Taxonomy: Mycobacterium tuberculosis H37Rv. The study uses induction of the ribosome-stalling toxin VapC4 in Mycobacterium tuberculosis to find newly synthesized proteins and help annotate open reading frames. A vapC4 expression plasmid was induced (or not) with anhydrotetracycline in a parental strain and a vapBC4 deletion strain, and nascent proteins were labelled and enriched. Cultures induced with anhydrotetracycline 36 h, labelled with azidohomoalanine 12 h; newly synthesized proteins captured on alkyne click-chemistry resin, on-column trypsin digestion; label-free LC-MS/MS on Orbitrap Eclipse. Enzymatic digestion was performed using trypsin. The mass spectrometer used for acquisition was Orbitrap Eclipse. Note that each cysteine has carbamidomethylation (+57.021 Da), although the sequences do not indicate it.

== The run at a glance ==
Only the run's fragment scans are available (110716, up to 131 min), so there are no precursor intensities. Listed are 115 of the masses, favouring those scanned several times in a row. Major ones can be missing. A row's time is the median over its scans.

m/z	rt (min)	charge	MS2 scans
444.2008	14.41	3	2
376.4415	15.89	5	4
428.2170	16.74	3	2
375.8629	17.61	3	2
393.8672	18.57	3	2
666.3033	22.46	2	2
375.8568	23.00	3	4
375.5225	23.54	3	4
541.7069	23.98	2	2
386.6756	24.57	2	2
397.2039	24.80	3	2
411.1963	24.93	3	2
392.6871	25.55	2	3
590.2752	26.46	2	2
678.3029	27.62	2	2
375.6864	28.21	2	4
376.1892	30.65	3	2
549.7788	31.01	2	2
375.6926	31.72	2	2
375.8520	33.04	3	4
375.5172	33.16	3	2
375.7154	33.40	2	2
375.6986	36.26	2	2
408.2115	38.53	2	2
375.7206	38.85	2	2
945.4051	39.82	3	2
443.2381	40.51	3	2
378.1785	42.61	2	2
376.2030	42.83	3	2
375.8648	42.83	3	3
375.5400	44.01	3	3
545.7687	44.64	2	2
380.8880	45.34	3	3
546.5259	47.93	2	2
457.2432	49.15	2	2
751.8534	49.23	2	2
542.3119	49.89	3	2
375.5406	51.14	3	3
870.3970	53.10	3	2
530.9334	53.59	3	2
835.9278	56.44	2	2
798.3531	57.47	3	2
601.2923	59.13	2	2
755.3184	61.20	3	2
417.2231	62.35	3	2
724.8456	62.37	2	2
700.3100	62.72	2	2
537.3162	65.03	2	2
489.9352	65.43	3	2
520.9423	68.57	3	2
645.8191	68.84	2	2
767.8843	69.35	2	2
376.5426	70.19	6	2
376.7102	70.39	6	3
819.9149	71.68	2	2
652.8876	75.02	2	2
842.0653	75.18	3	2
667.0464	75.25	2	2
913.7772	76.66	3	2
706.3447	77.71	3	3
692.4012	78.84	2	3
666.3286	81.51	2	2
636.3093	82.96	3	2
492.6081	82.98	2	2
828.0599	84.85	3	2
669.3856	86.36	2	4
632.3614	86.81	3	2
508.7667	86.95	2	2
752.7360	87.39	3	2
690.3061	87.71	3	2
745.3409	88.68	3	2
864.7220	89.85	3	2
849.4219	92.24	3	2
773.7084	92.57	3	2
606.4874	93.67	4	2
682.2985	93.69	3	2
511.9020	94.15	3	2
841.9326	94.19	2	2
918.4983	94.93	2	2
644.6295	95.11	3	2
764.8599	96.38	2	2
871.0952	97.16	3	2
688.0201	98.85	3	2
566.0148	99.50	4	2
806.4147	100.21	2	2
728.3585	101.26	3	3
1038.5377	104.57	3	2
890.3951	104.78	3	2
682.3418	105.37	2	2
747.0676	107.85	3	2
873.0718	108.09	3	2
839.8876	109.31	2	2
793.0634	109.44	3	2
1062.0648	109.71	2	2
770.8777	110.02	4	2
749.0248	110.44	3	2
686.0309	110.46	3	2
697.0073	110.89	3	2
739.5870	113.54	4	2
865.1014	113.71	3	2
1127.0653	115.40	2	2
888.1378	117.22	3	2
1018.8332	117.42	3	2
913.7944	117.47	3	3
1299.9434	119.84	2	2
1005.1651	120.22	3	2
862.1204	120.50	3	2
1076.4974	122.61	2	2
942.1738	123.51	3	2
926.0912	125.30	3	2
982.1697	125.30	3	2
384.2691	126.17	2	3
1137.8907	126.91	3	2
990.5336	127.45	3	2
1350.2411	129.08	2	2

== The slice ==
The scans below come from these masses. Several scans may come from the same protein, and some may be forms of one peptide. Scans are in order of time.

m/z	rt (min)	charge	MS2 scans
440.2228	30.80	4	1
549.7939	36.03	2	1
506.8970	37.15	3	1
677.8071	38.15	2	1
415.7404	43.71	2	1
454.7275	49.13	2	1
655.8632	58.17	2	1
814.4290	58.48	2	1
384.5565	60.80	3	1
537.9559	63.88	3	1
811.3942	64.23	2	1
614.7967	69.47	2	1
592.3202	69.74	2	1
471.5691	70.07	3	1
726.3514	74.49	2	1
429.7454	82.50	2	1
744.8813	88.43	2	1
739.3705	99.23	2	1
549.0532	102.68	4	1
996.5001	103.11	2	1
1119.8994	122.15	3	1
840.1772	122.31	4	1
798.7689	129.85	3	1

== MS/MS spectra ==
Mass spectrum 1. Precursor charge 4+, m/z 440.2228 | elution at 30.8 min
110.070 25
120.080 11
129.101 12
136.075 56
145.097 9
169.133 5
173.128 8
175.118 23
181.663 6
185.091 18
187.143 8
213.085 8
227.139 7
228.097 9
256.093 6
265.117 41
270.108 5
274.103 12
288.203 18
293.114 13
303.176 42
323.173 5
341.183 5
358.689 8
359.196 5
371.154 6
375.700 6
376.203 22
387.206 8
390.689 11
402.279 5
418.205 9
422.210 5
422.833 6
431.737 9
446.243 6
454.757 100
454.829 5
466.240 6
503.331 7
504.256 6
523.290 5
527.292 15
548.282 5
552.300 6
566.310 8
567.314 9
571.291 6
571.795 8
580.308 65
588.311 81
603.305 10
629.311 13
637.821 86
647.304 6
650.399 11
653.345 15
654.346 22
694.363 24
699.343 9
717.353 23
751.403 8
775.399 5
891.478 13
Ranked matches:
1) PDGTIDGGHPQRPASPR, 0.99
Matched peaks: 110.070: Imm-H; 175.118: y1; 185.091: a2; 213.085: b2; 256.093: internal DGT-H2O; 270.108: b3; 274.103: internal DGT; 371.154: b4; 387.206: y11 3+; 446.243: y8-NH3 2+; 454.757: y8 2+; 523.290: y9 2+; 527.292: y5; 571.795: y11-NH3 2+; 580.308: y11 2+; 629.311: y12-NH3 2+; 637.821: y12 2+; 694.363: y13 2+; 891.478: y8-NH3

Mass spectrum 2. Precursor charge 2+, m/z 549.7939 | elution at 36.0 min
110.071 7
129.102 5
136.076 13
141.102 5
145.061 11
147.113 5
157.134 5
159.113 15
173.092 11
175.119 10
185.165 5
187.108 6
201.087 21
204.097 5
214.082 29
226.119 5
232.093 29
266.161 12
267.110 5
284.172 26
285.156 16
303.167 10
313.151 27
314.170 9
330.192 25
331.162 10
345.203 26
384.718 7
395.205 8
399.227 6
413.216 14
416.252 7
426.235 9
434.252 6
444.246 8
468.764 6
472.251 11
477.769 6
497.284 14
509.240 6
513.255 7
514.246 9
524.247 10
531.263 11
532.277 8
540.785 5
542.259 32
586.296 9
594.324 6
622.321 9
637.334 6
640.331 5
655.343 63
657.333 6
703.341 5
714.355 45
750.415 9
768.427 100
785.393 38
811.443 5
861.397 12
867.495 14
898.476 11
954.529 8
Ranked matches:
1) SGSVLIEEHK, 0.99
Matched peaks: 110.071: Imm-H; 129.102: y1-H2O; 145.061: b2; 147.113: y1; 159.113: internal SV-CO; 187.108: internal SV; 204.097: a3; 214.082: b3-H2O; 232.093: b3; 266.161: y2-H2O; 267.110: internal EH; 284.172: y2; 303.167: a4; 313.151: b4-H2O; 331.162: b4; 384.718: y6 2+; 395.205: y3-H2O; 413.216: y3; 416.252: a5; 426.235: b5-H2O; 434.252: y7 2+; 444.246: b5; 468.764: y8-H2O 2+; 477.769: y8 2+; 509.240: internal IEEH; 524.247: y4-H2O; 540.785: parent-H2O 2+; 542.259: y4; 637.334: y5-H2O; 655.343: y5; 750.415: y6-H2O; 768.427: y6; 867.495: y7; 954.529: y8
Probable co-eluting peptide: AELAGANPAER [z=2] - 175.119: y1; 201.087: b2; 314.170: b3; 472.251: y4; 586.296: y5; 657.333: y6; 714.355: y7; 785.393: y8; 898.476: y9

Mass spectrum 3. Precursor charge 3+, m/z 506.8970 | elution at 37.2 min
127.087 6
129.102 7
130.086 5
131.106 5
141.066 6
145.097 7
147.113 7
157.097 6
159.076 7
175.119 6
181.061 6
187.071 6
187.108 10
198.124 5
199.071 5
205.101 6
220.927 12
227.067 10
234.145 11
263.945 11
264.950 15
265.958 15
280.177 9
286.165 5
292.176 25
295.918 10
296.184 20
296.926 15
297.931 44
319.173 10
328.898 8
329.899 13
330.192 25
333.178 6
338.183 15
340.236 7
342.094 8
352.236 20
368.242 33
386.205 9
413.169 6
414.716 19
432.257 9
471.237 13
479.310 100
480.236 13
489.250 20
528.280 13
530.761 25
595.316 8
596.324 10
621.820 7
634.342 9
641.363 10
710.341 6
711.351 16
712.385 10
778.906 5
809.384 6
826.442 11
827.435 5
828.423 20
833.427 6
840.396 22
Ranked matches:
1) EDDVTMGHEATVSK, 0.99
Matched peaks: 129.102: y1-H2O; 130.086: y1-NH3; 147.113: y1; 227.067: b2-H2O; 234.145: y2; 342.094: b3-H2O; 386.205: y7 2+; 414.716: y8 2+; 480.236: y9 2+; 530.761: y10 2+; 634.342: y6; 828.423: y8

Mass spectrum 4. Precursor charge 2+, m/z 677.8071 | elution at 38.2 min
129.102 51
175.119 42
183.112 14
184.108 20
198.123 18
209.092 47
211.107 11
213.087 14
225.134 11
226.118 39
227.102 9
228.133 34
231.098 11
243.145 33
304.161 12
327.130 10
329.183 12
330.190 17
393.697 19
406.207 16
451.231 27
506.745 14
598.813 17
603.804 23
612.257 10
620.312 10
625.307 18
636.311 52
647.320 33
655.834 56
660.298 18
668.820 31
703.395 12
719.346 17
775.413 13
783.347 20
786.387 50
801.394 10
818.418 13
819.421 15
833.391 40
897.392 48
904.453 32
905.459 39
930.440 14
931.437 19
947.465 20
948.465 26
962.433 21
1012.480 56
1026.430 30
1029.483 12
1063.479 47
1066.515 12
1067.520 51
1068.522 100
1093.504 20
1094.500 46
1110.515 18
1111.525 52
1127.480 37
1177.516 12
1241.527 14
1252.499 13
Ranked matches:
1) INTENM[Oxidation]GQFER, 0.99
Matched peaks: 175.119: y1; 211.107: b2-NH3; 228.133: b2; 304.161: y2; 329.183: b3; 451.231: y3; 612.257: y10-H2O 2+; 636.311: y5; 719.346: y6-CH4SO; 783.347: y6; 833.391: y7-CH4SO; 897.392: y7; 962.433: y8-CH4SO; 1026.430: y8; 1063.479: y9-CH4SO; 1127.480: y9; 1241.527: y10

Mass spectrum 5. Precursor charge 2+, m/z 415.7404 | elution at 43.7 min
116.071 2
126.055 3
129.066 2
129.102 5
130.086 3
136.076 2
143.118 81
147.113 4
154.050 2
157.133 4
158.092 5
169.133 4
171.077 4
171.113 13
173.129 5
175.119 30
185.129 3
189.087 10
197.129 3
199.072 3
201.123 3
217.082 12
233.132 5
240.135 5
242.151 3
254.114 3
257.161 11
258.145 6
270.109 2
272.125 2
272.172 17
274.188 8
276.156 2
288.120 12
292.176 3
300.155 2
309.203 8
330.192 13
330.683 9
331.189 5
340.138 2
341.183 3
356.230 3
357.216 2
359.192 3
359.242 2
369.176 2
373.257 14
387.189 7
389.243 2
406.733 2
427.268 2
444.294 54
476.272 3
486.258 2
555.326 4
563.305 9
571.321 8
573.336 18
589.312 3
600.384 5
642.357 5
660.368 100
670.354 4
Ranked matches:
1) GLSEAVVR, 0.99
Matched peaks: 143.118: a2; 158.092: y1-NH3; 171.113: b2; 173.129: internal LS-CO; 175.119: y1; 189.087: internal SE-CO; 199.072: internal SE-H2O; 201.123: internal LS; 217.082: internal SE; 240.135: b3-H2O; 257.161: y2-NH3; 258.145: b3; 270.109: internal SEA-H2O; 274.188: y2; 288.120: internal SEA; 300.155: internal EAV; 356.230: y3-NH3; 359.192: a4; 369.176: b4-H2O; 373.257: y3; 387.189: b4; 406.733: parent-H2O 2+; 427.268: y4-NH3; 444.294: y4; 555.326: y5-H2O; 573.336: y5; 642.357: y6-H2O; 660.368: y6

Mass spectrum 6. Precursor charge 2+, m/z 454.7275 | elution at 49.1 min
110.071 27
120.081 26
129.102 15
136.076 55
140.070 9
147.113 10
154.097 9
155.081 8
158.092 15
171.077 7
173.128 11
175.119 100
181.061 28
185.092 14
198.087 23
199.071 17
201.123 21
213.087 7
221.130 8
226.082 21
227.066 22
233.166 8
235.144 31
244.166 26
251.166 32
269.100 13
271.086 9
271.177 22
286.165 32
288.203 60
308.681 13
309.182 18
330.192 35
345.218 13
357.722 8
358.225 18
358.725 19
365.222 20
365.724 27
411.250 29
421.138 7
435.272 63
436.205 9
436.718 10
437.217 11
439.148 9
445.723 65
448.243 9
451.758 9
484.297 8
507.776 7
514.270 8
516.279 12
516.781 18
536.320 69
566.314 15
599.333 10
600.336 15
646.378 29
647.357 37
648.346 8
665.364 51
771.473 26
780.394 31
Ranked matches:
1) QDETFLR, 0.99
Matched peaks: 120.081: Imm-F; 158.092: y1-NH3; 175.119: y1; 226.082: b2-H2O; 227.066: b2-NH3; 271.177: y2-NH3; 288.203: y2; 435.272: y3; 445.723: parent-H2O 2+; 536.320: y4; 647.357: y5-H2O; 665.364: y5; 780.394: y6

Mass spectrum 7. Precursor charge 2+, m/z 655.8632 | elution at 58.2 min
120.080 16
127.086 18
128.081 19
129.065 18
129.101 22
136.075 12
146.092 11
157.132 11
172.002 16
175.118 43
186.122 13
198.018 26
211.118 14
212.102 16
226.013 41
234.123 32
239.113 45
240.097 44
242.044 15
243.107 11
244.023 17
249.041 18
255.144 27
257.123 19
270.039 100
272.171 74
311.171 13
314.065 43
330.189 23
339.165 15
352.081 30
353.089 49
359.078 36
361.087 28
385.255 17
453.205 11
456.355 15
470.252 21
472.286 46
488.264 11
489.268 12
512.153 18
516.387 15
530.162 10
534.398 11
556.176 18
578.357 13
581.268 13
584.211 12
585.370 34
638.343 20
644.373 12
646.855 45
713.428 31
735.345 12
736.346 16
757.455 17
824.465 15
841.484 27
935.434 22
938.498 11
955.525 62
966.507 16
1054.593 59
Ranked matches:
1) QQVNQQLSIPR, 0.99
Matched peaks: 175.118: y1; 239.113: b2-H2O; 240.097: b2-NH3; 243.107: internal NQ; 255.144: y2-NH3; 257.123: b2; 272.171: y2; 339.165: b3-NH3; 385.255: y3; 453.205: b4-NH3; 472.286: y4; 581.268: b5-NH3; 585.370: y5; 646.855: parent-H2O 2+; 713.428: y6; 824.465: y7-NH3; 841.484: y7; 938.498: y8-NH3; 955.525: y8; 1054.593: y9

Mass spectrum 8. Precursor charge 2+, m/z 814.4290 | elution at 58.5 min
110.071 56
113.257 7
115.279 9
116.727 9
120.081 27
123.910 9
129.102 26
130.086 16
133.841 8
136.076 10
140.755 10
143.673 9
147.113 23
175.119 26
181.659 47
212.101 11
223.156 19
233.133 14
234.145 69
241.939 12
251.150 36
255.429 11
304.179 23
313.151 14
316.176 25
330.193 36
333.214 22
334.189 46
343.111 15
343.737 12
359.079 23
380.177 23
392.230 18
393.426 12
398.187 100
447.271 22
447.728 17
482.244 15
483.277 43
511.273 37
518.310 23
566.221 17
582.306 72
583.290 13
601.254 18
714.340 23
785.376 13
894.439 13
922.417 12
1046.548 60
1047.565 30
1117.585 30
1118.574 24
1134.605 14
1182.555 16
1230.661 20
Ranked matches:
1) M[Oxidation]LHLAPNTSSNIVSK, 0.99
Matched peaks: 110.071: Imm-H; 129.102: y1-H2O; 130.086: y1-NH3; 147.113: y1; 212.101: internal PN; 223.156: internal LH-CO; 233.133: a2; 234.145: y2; 251.150: internal LH; 313.151: internal PNT; 333.214: y3; 334.189: b3-CH4SO; 380.177: b3-H2O; 398.187: b3; 447.271: b4-CH4SO; 447.728: b8 2+; 482.244: b9-H2O 2+; 483.277: a4; 511.273: b4; 518.310: b5-CH4SO; 582.306: b5; 601.254: internal PNTSSN; 894.439: b8; 1046.548: y10; 1117.585: y11; 1182.555: b11; 1230.661: y12

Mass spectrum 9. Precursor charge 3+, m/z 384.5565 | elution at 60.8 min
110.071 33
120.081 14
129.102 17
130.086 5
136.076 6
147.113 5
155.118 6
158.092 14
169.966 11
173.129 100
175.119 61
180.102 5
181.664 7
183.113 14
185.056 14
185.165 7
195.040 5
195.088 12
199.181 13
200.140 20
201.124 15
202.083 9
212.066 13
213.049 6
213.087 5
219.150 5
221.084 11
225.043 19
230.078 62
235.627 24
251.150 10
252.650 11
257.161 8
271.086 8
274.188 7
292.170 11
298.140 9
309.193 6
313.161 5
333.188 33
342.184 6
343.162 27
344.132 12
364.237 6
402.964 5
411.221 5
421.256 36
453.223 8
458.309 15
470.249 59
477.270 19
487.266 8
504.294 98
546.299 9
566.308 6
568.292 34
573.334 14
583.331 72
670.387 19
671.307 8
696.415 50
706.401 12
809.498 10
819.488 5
Ranked matches:
1) IDNLLLHGTR, 0.99
Matched peaks: 110.071: Imm-H; 158.092: y1-NH3; 175.119: y1; 201.124: a2; 235.627: y4 2+; 292.170: y5 2+; 333.188: y3; 343.162: b3; 364.237: internal LLH; 421.256: internal LLHG; 453.223: y4-NH3; 470.249: y4; 566.308: y5-NH3; 583.331: y5; 696.415: y6; 809.498: y7

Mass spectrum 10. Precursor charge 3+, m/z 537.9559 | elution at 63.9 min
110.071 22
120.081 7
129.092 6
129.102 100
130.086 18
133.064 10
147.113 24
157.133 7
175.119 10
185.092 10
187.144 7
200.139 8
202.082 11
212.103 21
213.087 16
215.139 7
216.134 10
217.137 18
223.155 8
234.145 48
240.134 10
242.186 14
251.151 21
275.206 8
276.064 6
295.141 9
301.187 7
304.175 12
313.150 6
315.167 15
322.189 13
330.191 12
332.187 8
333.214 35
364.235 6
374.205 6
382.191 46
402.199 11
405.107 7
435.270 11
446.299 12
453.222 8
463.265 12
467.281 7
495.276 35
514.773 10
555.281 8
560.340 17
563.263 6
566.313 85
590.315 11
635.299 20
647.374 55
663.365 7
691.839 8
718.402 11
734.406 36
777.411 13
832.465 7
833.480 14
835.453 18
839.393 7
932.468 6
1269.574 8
Relative to scan 8, the neutral mass is about 16.00 Da lighter. The peaks in common include scan 8's y1, y2 and y3. Moved by the same mass: scan 8's b3 to 382.191, b4 to 495.276, b5 to 566.313.
Ranked matches:
1) MLHLAPNTSSNIVSK, 0.99
Matched peaks: 110.071: Imm-H; 129.102: y1-H2O; 130.086: y1-NH3; 147.113: y1; 202.082: internal SN; 212.103: internal PN; 215.139: y4-NH3 2+; 216.134: y2-H2O; 217.137: a2; 223.155: internal LH-CO; 234.145: y2; 251.151: internal LH; 295.141: internal PNT-H2O; 313.150: internal PNT; 315.167: internal SNI; 322.189: internal HLA; 332.187: b6 2+; 333.214: y3; 364.235: internal LHL; 382.191: b3; 402.199: internal SSNI; 435.270: internal LHLA; 446.299: y4; 467.281: a4; 495.276: b4; 514.773: y10-H2O 2+; 560.340: y5; 566.313: b5; 647.374: y6; 663.365: b6; 734.406: y7; 777.411: b7; 835.453: y8; 932.468: y9-NH3

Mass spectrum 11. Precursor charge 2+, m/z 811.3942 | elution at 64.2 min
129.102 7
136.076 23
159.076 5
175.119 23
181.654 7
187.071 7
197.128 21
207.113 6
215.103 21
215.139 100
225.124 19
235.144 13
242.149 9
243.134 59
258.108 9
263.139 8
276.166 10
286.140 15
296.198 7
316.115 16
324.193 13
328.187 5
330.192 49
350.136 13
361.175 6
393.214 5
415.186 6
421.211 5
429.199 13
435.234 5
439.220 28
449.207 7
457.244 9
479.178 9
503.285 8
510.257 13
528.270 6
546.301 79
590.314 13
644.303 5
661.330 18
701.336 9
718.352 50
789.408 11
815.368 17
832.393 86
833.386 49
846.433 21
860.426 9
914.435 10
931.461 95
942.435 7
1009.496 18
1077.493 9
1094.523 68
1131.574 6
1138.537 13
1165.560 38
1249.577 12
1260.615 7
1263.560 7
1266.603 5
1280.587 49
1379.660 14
Ranked matches:
1) ELVDAYVNGDGNVTR, 0.99
Matched peaks: 136.076: Imm-Y; 159.076: internal DA-CO; 175.119: y1; 187.071: internal DA; 215.103: internal VD; 215.139: a2; 225.124: b2-H2O; 235.144: internal YV-CO; 243.134: b2; 263.139: internal YV; 276.166: y2; 286.140: internal VDA; 324.193: b3-H2O; 328.187: internal LVD; 350.136: internal DAY; 439.220: b4-H2O; 449.207: internal VDAY; 510.257: b5-H2O; 528.270: b5; 546.301: y5; 644.303: y6-NH3; 661.330: y6; 718.352: y7; 815.368: y8-NH3; 832.393: y8; 914.435: y9-NH3; 931.461: y9; 1077.493: y10-NH3; 1094.523: y10; 1165.560: y11; 1263.560: y12-NH3; 1280.587: y12; 1379.660: y13

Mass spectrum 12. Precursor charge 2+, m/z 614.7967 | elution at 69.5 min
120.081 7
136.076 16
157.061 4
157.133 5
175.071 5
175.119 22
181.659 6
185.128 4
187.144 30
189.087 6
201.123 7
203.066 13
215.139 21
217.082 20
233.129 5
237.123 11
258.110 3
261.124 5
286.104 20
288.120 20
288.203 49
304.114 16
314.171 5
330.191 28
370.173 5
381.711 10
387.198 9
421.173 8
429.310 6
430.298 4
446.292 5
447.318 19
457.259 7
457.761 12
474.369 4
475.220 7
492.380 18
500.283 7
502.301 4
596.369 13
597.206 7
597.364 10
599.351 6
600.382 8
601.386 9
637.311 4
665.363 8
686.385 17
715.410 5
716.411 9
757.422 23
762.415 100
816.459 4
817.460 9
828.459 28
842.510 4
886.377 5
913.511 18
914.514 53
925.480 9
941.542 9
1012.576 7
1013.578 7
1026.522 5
Ranked matches:
1) SDTYPYVDIR, 0.99
Matched peaks: 136.076: Imm-Y; 175.071: a2; 175.119: y1; 203.066: b2; 286.104: b3-H2O; 288.203: y2; 304.114: b3; 381.711: y6 2+; 475.220: internal PYVD; 502.301: y4; 665.363: y5; 762.415: y6; 925.480: y7; 1026.522: y8
Probable co-eluting peptide: SEALAASVLPDR [z=2] - 217.082: b2; 288.120: b3; 387.198: y3; 500.283: y4; 599.351: y5; 686.385: y6; 757.422: y7; 828.459: y8; 941.542: y9; 1012.576: y10

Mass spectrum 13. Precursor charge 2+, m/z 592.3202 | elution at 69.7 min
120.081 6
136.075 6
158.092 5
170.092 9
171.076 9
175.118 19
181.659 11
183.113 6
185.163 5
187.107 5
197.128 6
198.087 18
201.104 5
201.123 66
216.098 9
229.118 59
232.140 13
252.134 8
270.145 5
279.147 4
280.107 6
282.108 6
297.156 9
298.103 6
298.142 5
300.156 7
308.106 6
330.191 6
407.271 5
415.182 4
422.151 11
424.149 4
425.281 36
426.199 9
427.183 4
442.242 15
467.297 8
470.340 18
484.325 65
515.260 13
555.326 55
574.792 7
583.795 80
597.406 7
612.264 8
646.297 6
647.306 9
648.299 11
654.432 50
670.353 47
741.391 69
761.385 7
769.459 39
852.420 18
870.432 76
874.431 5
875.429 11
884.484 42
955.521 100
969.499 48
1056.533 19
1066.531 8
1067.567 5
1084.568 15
Ranked matches:
1) VEADDGLPVIR, 0.99
Matched peaks: 158.092: y1-NH3; 175.118: y1; 197.128: internal PV; 201.123: a2; 229.118: b2; 300.156: b3; 415.182: b4; 467.297: y4-NH3; 484.325: y4; 597.406: y5; 654.432: y6; 769.459: y7; 884.484: y8; 955.521: y9; 1084.568: y10

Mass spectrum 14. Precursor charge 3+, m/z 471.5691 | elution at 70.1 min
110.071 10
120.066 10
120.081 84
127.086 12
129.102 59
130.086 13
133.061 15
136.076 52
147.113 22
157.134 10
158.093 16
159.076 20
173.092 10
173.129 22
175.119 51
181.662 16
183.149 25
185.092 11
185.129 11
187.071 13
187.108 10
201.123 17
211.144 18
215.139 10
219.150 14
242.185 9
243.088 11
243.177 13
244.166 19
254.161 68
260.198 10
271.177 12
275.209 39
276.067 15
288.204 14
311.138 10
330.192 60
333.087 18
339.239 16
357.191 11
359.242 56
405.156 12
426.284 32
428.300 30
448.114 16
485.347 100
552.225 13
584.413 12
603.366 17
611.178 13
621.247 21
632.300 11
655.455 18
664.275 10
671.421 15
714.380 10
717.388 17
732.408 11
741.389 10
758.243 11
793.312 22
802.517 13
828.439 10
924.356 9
Ranked matches:
1) DCGDYFAVPIKK, 0.99
Matched peaks: 120.081: Imm-F; 129.102: y1-H2O; 130.086: y1-NH3; 136.076: Imm-Y; 147.113: y1; 243.177: y4 2+; 275.209: y2; 276.067: b2; 333.087: b3; 339.239: internal PIK; 448.114: b4; 485.347: y4; 584.413: y5; 611.178: b5; 655.455: y6; 758.243: b6; 802.517: y7

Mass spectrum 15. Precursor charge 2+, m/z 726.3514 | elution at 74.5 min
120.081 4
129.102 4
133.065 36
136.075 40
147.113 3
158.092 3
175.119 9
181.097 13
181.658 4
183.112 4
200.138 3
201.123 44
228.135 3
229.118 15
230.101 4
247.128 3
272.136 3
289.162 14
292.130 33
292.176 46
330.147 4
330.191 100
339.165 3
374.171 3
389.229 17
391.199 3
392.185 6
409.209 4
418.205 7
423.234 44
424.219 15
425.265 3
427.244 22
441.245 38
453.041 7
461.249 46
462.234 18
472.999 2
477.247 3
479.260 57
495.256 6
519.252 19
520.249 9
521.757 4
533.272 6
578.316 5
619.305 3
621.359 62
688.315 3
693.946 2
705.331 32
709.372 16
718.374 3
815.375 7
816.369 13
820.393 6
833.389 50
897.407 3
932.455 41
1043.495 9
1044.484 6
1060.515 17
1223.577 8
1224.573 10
Ranked matches:
1) DIYQVQWTEGGR, 0.99
Matched peaks: 136.075: Imm-Y; 158.092: y1-NH3; 175.119: y1; 201.123: a2; 229.118: b2; 272.136: y3-NH3; 289.162: y3; 374.171: b3-H2O; 391.199: internal YQV; 392.185: b3; 418.205: y4; 519.252: y5; 521.757: y9-H2O 2+; 619.305: b5; 705.331: y6; 815.375: y7-H2O; 816.369: y7-NH3; 833.389: y7; 932.455: y8; 1043.495: y9-NH3; 1060.515: y9; 1223.577: y10; 1224.573: y10 iso1

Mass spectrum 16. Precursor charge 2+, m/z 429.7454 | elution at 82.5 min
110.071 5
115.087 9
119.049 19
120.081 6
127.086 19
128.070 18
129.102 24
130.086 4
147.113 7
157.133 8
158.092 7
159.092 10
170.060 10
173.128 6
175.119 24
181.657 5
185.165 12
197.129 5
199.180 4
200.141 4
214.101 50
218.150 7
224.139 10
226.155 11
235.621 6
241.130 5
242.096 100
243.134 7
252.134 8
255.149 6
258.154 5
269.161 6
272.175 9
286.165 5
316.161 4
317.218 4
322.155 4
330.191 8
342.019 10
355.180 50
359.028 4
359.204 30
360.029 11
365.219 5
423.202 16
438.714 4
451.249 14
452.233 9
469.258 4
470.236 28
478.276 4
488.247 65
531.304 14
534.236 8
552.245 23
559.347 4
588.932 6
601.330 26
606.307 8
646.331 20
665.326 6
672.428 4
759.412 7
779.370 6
Ranked matches:
1) VLDWLGR, 0.90
Matched peaks: 158.092: y1-NH3; 159.092: Imm-W; 175.119: y1; 185.165: a2; 531.304: y4; 646.331: y5; 759.412: y6

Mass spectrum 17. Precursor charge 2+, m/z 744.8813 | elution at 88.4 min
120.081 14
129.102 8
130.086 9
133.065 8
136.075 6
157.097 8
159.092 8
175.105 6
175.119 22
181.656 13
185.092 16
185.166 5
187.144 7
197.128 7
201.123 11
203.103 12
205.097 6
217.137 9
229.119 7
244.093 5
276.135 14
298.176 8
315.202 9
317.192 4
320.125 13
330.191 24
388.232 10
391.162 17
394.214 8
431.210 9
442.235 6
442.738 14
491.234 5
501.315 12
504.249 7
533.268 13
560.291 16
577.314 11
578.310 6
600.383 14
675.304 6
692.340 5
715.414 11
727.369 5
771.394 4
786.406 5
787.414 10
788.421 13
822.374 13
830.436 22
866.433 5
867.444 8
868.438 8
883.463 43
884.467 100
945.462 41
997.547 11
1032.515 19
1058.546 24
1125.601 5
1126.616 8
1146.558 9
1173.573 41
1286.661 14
Ranked matches:
1) TTLDLDDDVIAAAR, 0.99
Matched peaks: 175.119: y1; 185.092: b2-H2O; 203.103: b2; 298.176: b3-H2O; 317.192: y3; 388.232: y4; 431.210: b4; 501.315: y5; 600.383: y6; 715.414: y7; 830.436: y8; 945.462: y9; 1058.546: y10; 1173.573: y11; 1286.661: y12
Probable co-eluting peptide: GNSDSWPDTKNPLFDGAQER [z=3] - 675.304: y6; 822.374: y7; 1032.515: y9; 1146.558: y10

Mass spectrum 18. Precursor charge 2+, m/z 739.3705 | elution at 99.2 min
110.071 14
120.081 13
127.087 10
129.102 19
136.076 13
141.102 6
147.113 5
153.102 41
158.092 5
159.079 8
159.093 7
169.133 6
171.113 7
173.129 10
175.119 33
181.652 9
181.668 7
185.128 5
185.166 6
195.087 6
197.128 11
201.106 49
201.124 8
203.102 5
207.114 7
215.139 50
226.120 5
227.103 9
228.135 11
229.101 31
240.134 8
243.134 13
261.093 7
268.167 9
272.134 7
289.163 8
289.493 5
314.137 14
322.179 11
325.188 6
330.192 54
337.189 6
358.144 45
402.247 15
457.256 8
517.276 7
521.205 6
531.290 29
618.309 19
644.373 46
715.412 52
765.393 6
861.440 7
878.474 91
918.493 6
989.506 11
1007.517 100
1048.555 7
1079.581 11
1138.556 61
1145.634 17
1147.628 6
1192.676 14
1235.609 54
Ranked matches:
1) ELPMEYALELNR, 0.99
Matched peaks: 136.076: Imm-Y; 158.092: y1-NH3; 175.119: y1; 185.128: internal AL; 201.106: internal PM-CO; 215.139: a2; 228.135: internal LN; 229.101: internal PM; 243.134: b2; 261.093: internal ME; 272.134: y2-NH3; 289.163: y2; 322.179: b3-H2O; 358.144: internal PME; 402.247: y3; 521.205: internal PMEY; 531.290: y4; 618.309: y10 2+; 644.373: y5; 715.412: y6; 861.440: y7-NH3; 878.474: y7; 989.506: y8-H2O; 1007.517: y8; 1138.556: y9; 1235.609: y10

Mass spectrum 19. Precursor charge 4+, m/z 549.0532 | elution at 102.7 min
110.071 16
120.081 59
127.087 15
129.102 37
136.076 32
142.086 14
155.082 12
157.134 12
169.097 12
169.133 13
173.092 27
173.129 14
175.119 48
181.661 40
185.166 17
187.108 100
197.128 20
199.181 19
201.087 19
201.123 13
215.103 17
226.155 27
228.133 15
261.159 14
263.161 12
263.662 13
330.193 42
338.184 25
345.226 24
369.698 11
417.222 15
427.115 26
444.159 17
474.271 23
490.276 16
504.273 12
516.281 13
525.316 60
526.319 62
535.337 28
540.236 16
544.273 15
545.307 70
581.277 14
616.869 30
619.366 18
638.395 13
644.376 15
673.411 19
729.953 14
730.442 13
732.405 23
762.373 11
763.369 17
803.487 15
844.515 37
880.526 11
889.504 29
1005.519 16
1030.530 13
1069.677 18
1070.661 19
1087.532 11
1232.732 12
Ranked matches:
1) DVAEGDFLIYPKPKPIPHR selected as M+1, 0.99
Matched peaks: 110.071: Imm-H; 120.081: Imm-F; 136.076: Imm-Y; 175.119: y1; 187.108: a2; 215.103: b2; 535.337: y9 2+; 616.869: y10 2+; 619.366: y5; 673.411: y11 2+; 729.953: y12 2+; 730.442: y6-NH3; 803.487: y13 2+; 844.515: y7; 889.504: y15 2+; 1069.677: y9; 1232.732: y10

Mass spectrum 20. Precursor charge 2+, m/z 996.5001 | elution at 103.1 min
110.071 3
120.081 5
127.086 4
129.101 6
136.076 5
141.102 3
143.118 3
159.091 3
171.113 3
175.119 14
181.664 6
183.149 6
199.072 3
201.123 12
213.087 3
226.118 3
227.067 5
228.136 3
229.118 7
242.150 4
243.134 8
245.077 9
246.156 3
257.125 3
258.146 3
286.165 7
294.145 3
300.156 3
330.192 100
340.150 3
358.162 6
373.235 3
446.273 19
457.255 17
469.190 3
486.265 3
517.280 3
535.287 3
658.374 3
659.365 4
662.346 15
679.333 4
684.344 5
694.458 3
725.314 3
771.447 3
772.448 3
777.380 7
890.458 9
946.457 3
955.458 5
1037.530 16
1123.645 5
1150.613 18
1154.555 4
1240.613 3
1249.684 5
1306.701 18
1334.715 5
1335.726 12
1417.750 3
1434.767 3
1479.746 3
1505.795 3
Ranked matches:
1) EDLEAQGVIFLDTDTGLR, 0.99
Matched peaks: 120.081: Imm-F; 175.119: y1; 227.067: b2-H2O; 245.077: b2; 257.125: internal AQG; 340.150: b3-H2O; 358.162: b3; 446.273: y4; 469.190: b4-H2O; 662.346: y6; 725.314: b7-H2O; 777.380: y7; 890.458: y8; 1037.530: y9; 1150.613: y10; 1249.684: y11; 1306.701: y12; 1417.750: y13-NH3; 1434.767: y13; 1505.795: y14

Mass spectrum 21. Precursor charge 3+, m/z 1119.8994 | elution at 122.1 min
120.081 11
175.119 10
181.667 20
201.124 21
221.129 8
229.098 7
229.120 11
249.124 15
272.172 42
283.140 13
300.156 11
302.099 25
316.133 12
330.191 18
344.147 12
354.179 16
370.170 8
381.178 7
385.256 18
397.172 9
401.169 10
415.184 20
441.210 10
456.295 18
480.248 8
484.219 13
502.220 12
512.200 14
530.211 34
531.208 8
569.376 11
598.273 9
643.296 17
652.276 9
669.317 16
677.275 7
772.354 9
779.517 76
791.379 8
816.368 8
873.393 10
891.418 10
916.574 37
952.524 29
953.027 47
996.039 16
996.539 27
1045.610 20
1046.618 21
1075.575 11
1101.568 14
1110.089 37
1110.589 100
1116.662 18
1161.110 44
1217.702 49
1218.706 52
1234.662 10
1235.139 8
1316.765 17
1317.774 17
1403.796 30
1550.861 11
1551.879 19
Ranked matches:
1) DLDGELFTFTPMSPANAFSVTAEHPLLAIPR, 0.99
Matched peaks: 120.081: Imm-F; 175.119: y1; 201.124: a2; 221.129: internal FT-CO; 229.120: b2; 249.124: internal FT; 272.172: y2; 283.140: internal PAN; 300.156: internal GEL; 302.099: internal DGE; 316.133: internal PMS; 344.147: b3; 354.179: internal PANA; 370.170: internal SPAN; 385.256: y3; 401.169: b4; 415.184: internal LDGE; 456.295: y4; 512.200: b5-H2O; 530.211: b5; 569.376: y5; 643.296: b6; 772.354: b7-H2O; 779.517: y7; 873.393: b8-H2O; 891.418: b8; 916.574: y8; 952.524: y18 2+; 953.027: y18 2+ iso1; 996.039: y19 2+; 996.539: y19 2+ iso1; 1045.610: y9; 1046.618: y9 iso1; 1101.568: y21-NH3 2+; 1110.089: y21 2+; 1116.662: y10; 1217.702: y11; 1218.706: y11 iso1; 1316.765: y12; 1317.774: y12 iso1; 1403.796: y13; 1550.861: y14

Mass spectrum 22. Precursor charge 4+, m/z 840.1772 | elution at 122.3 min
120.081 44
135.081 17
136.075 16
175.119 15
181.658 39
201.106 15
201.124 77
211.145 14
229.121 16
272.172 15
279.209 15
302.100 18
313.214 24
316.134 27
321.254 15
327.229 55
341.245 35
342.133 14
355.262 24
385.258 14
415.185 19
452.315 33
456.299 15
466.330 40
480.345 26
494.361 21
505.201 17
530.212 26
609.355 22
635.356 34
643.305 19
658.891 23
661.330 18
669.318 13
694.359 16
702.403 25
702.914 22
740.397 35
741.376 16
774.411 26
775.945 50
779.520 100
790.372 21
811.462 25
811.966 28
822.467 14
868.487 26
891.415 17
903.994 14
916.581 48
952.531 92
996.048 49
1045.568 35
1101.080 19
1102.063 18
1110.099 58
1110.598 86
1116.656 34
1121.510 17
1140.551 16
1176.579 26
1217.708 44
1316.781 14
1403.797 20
Same neutral mass as scan 21, at another charge and at about the same time. Recurring here: scan 21's y8, y10, y11, y12, y13, y18 2+, y19 2+ and y21 2+.
Ranked matches:
1) DLDGELFTFTPMSPANAFSVTAEHPLLAIPR, 0.99
Matched peaks: 120.081: Imm-F; 175.119: y1; 201.124: a2; 211.145: internal PL; 229.121: b2; 272.172: y2; 302.100: internal DGE; 316.134: internal PMS; 385.258: y3; 415.185: internal LDGE; 456.299: y4; 530.212: b5; 609.355: y11 2+; 635.356: y18 3+; 643.305: b6; 658.891: y12 2+; 702.403: y13 2+; 740.397: y21 3+; 775.945: y14 2+; 779.520: y7; 790.372: b7; 811.462: y15 2+; 811.966: y15 2+ iso1; 868.487: y16 2+; 891.415: b8; 903.994: y17 2+; 916.581: y8; 952.531: y18 2+; 996.048: y19 2+; 1101.080: y21-H2O 2+; 1110.099: y21 2+; 1110.598: y21 2+ iso1; 1116.656: y10; 1121.510: b10-H2O; 1217.708: y11; 1316.781: y12; 1403.797: y13

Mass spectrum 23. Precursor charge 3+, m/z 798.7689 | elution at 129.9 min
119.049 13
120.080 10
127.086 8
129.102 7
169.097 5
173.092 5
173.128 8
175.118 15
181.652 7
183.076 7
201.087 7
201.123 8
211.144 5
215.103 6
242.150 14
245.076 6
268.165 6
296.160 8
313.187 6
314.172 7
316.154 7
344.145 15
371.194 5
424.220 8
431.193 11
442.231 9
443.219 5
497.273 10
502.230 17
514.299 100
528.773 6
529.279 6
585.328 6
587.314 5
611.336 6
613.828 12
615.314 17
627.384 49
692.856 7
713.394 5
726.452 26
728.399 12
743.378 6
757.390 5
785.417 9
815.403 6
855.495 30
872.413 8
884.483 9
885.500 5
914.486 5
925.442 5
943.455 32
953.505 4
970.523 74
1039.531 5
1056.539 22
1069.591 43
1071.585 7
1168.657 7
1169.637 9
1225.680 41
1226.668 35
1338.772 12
Ranked matches:
1) EAIQPAFDAIIGVVDEVLPIER, 0.99
Matched peaks: 120.080: Imm-F; 169.097: internal PA; 173.092: a2; 175.118: y1; 183.076: b2-H2O; 201.087: b2; 211.144: internal LP; 215.103: internal VD; 242.150: internal IQ; 245.076: internal DE; 296.160: b3-H2O; 313.187: internal AIQ; 314.172: b3; 344.145: internal VDE; 371.194: internal GVVD; 424.220: b4-H2O; 431.193: internal PAFD; 442.231: b4; 497.273: y4-NH3; 502.230: internal PAFDA; 514.299: y4; 615.314: internal PAFDAI; 627.384: y5; 726.452: y6; 757.390: b7; 855.495: y7; 872.413: b8; 884.483: y16-NH3 2+; 925.442: b9-H2O; 943.455: b9; 953.505: y8-NH3; 970.523: y8; 1056.539: b10; 1069.591: y9; 1168.657: y10; 1225.680: y11; 1338.772: y12

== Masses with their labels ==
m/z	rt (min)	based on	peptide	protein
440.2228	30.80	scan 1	PDGTIDGGHPQRPASPR	xthA
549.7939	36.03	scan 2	SGSVLIEEHK	Rv1461
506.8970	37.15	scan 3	EDDVTMGHEATVSK	Rv1461
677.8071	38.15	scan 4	INTENM[Oxidation]GQFER	Rv1461
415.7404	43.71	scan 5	GLSEAVVR	Rv1461
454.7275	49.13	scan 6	QDETFLR	Rv1461
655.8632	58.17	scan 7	QQVNQQLSIPR	Rv3633
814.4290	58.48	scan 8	M[Oxidation]LHLAPNTSSNIVSK	Rv1461
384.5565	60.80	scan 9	IDNLLLHGTR	Rv3633
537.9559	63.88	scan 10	MLHLAPNTSSNIVSK	Rv1461
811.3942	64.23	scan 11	ELVDAYVNGDGNVTR	Rv1461
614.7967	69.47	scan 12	SDTYPYVDIR	Rv1461
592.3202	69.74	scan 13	VEADDGLPVIR	vapB38
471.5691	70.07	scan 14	DCGDYFAVPIKK	Rv1461
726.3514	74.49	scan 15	DIYQVQWTEGGR	Rv1461
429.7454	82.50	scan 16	VLDWLGR	xthA
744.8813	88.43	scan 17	TTLDLDDDVIAAAR	vapB38
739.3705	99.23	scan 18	ELPMEYALELNR	Rv1461
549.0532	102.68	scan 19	DVAEGDFLIYPKPKPIPHR selected as M+1	Rv1461
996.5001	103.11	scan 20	EDLEAQGVIFLDTDTGLR	Rv1461
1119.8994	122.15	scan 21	DLDGELFTFTPMSPANAFSVTAEHPLLAIPR	Rv1461
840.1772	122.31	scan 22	DLDGELFTFTPMSPANAFSVTAEHPLLAIPR	Rv1461
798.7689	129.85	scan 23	EAIQPAFDAIIGVVDEVLPIER	vapC13

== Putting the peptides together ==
- Scans 1 and 16: 2 peptides of Probable exodeoxyribonuclease III protein XthA (Exonuclease III) (EXO III) (AP endonuclease VI) (xthA, P96273). These scans cover residues 2-18 and 41-47 of its 291 residues.
- Scans 2, 3, 4, 5, 6, 8, 10, 11, 12, 14, 15, 18, 19, 20, 21 and 22: 14 peptides of Iron-sulfur cluster assembly SufBD family protein Rv1461 (Rv1461, P9WFP7). These scans cover residues 49-56, 156-173, 226-236, 296-326, 360-378, 433-442, 478-499, 552-563, 570-581, 712-726, 767-790 and 824-835 of its 846 residues.
- Scans 7 and 9: 2 peptides of Uncharacterized protein Rv3633 (Rv3633, P9WI89). These scans cover residues 77-86 and 225-235 of its 291 residues.
- Scans 13 and 17: 2 peptides of Putative antitoxin VapB38 (vapB38, P9WJ25). These scans cover residues 3-16 and 43-53 of its 73 residues.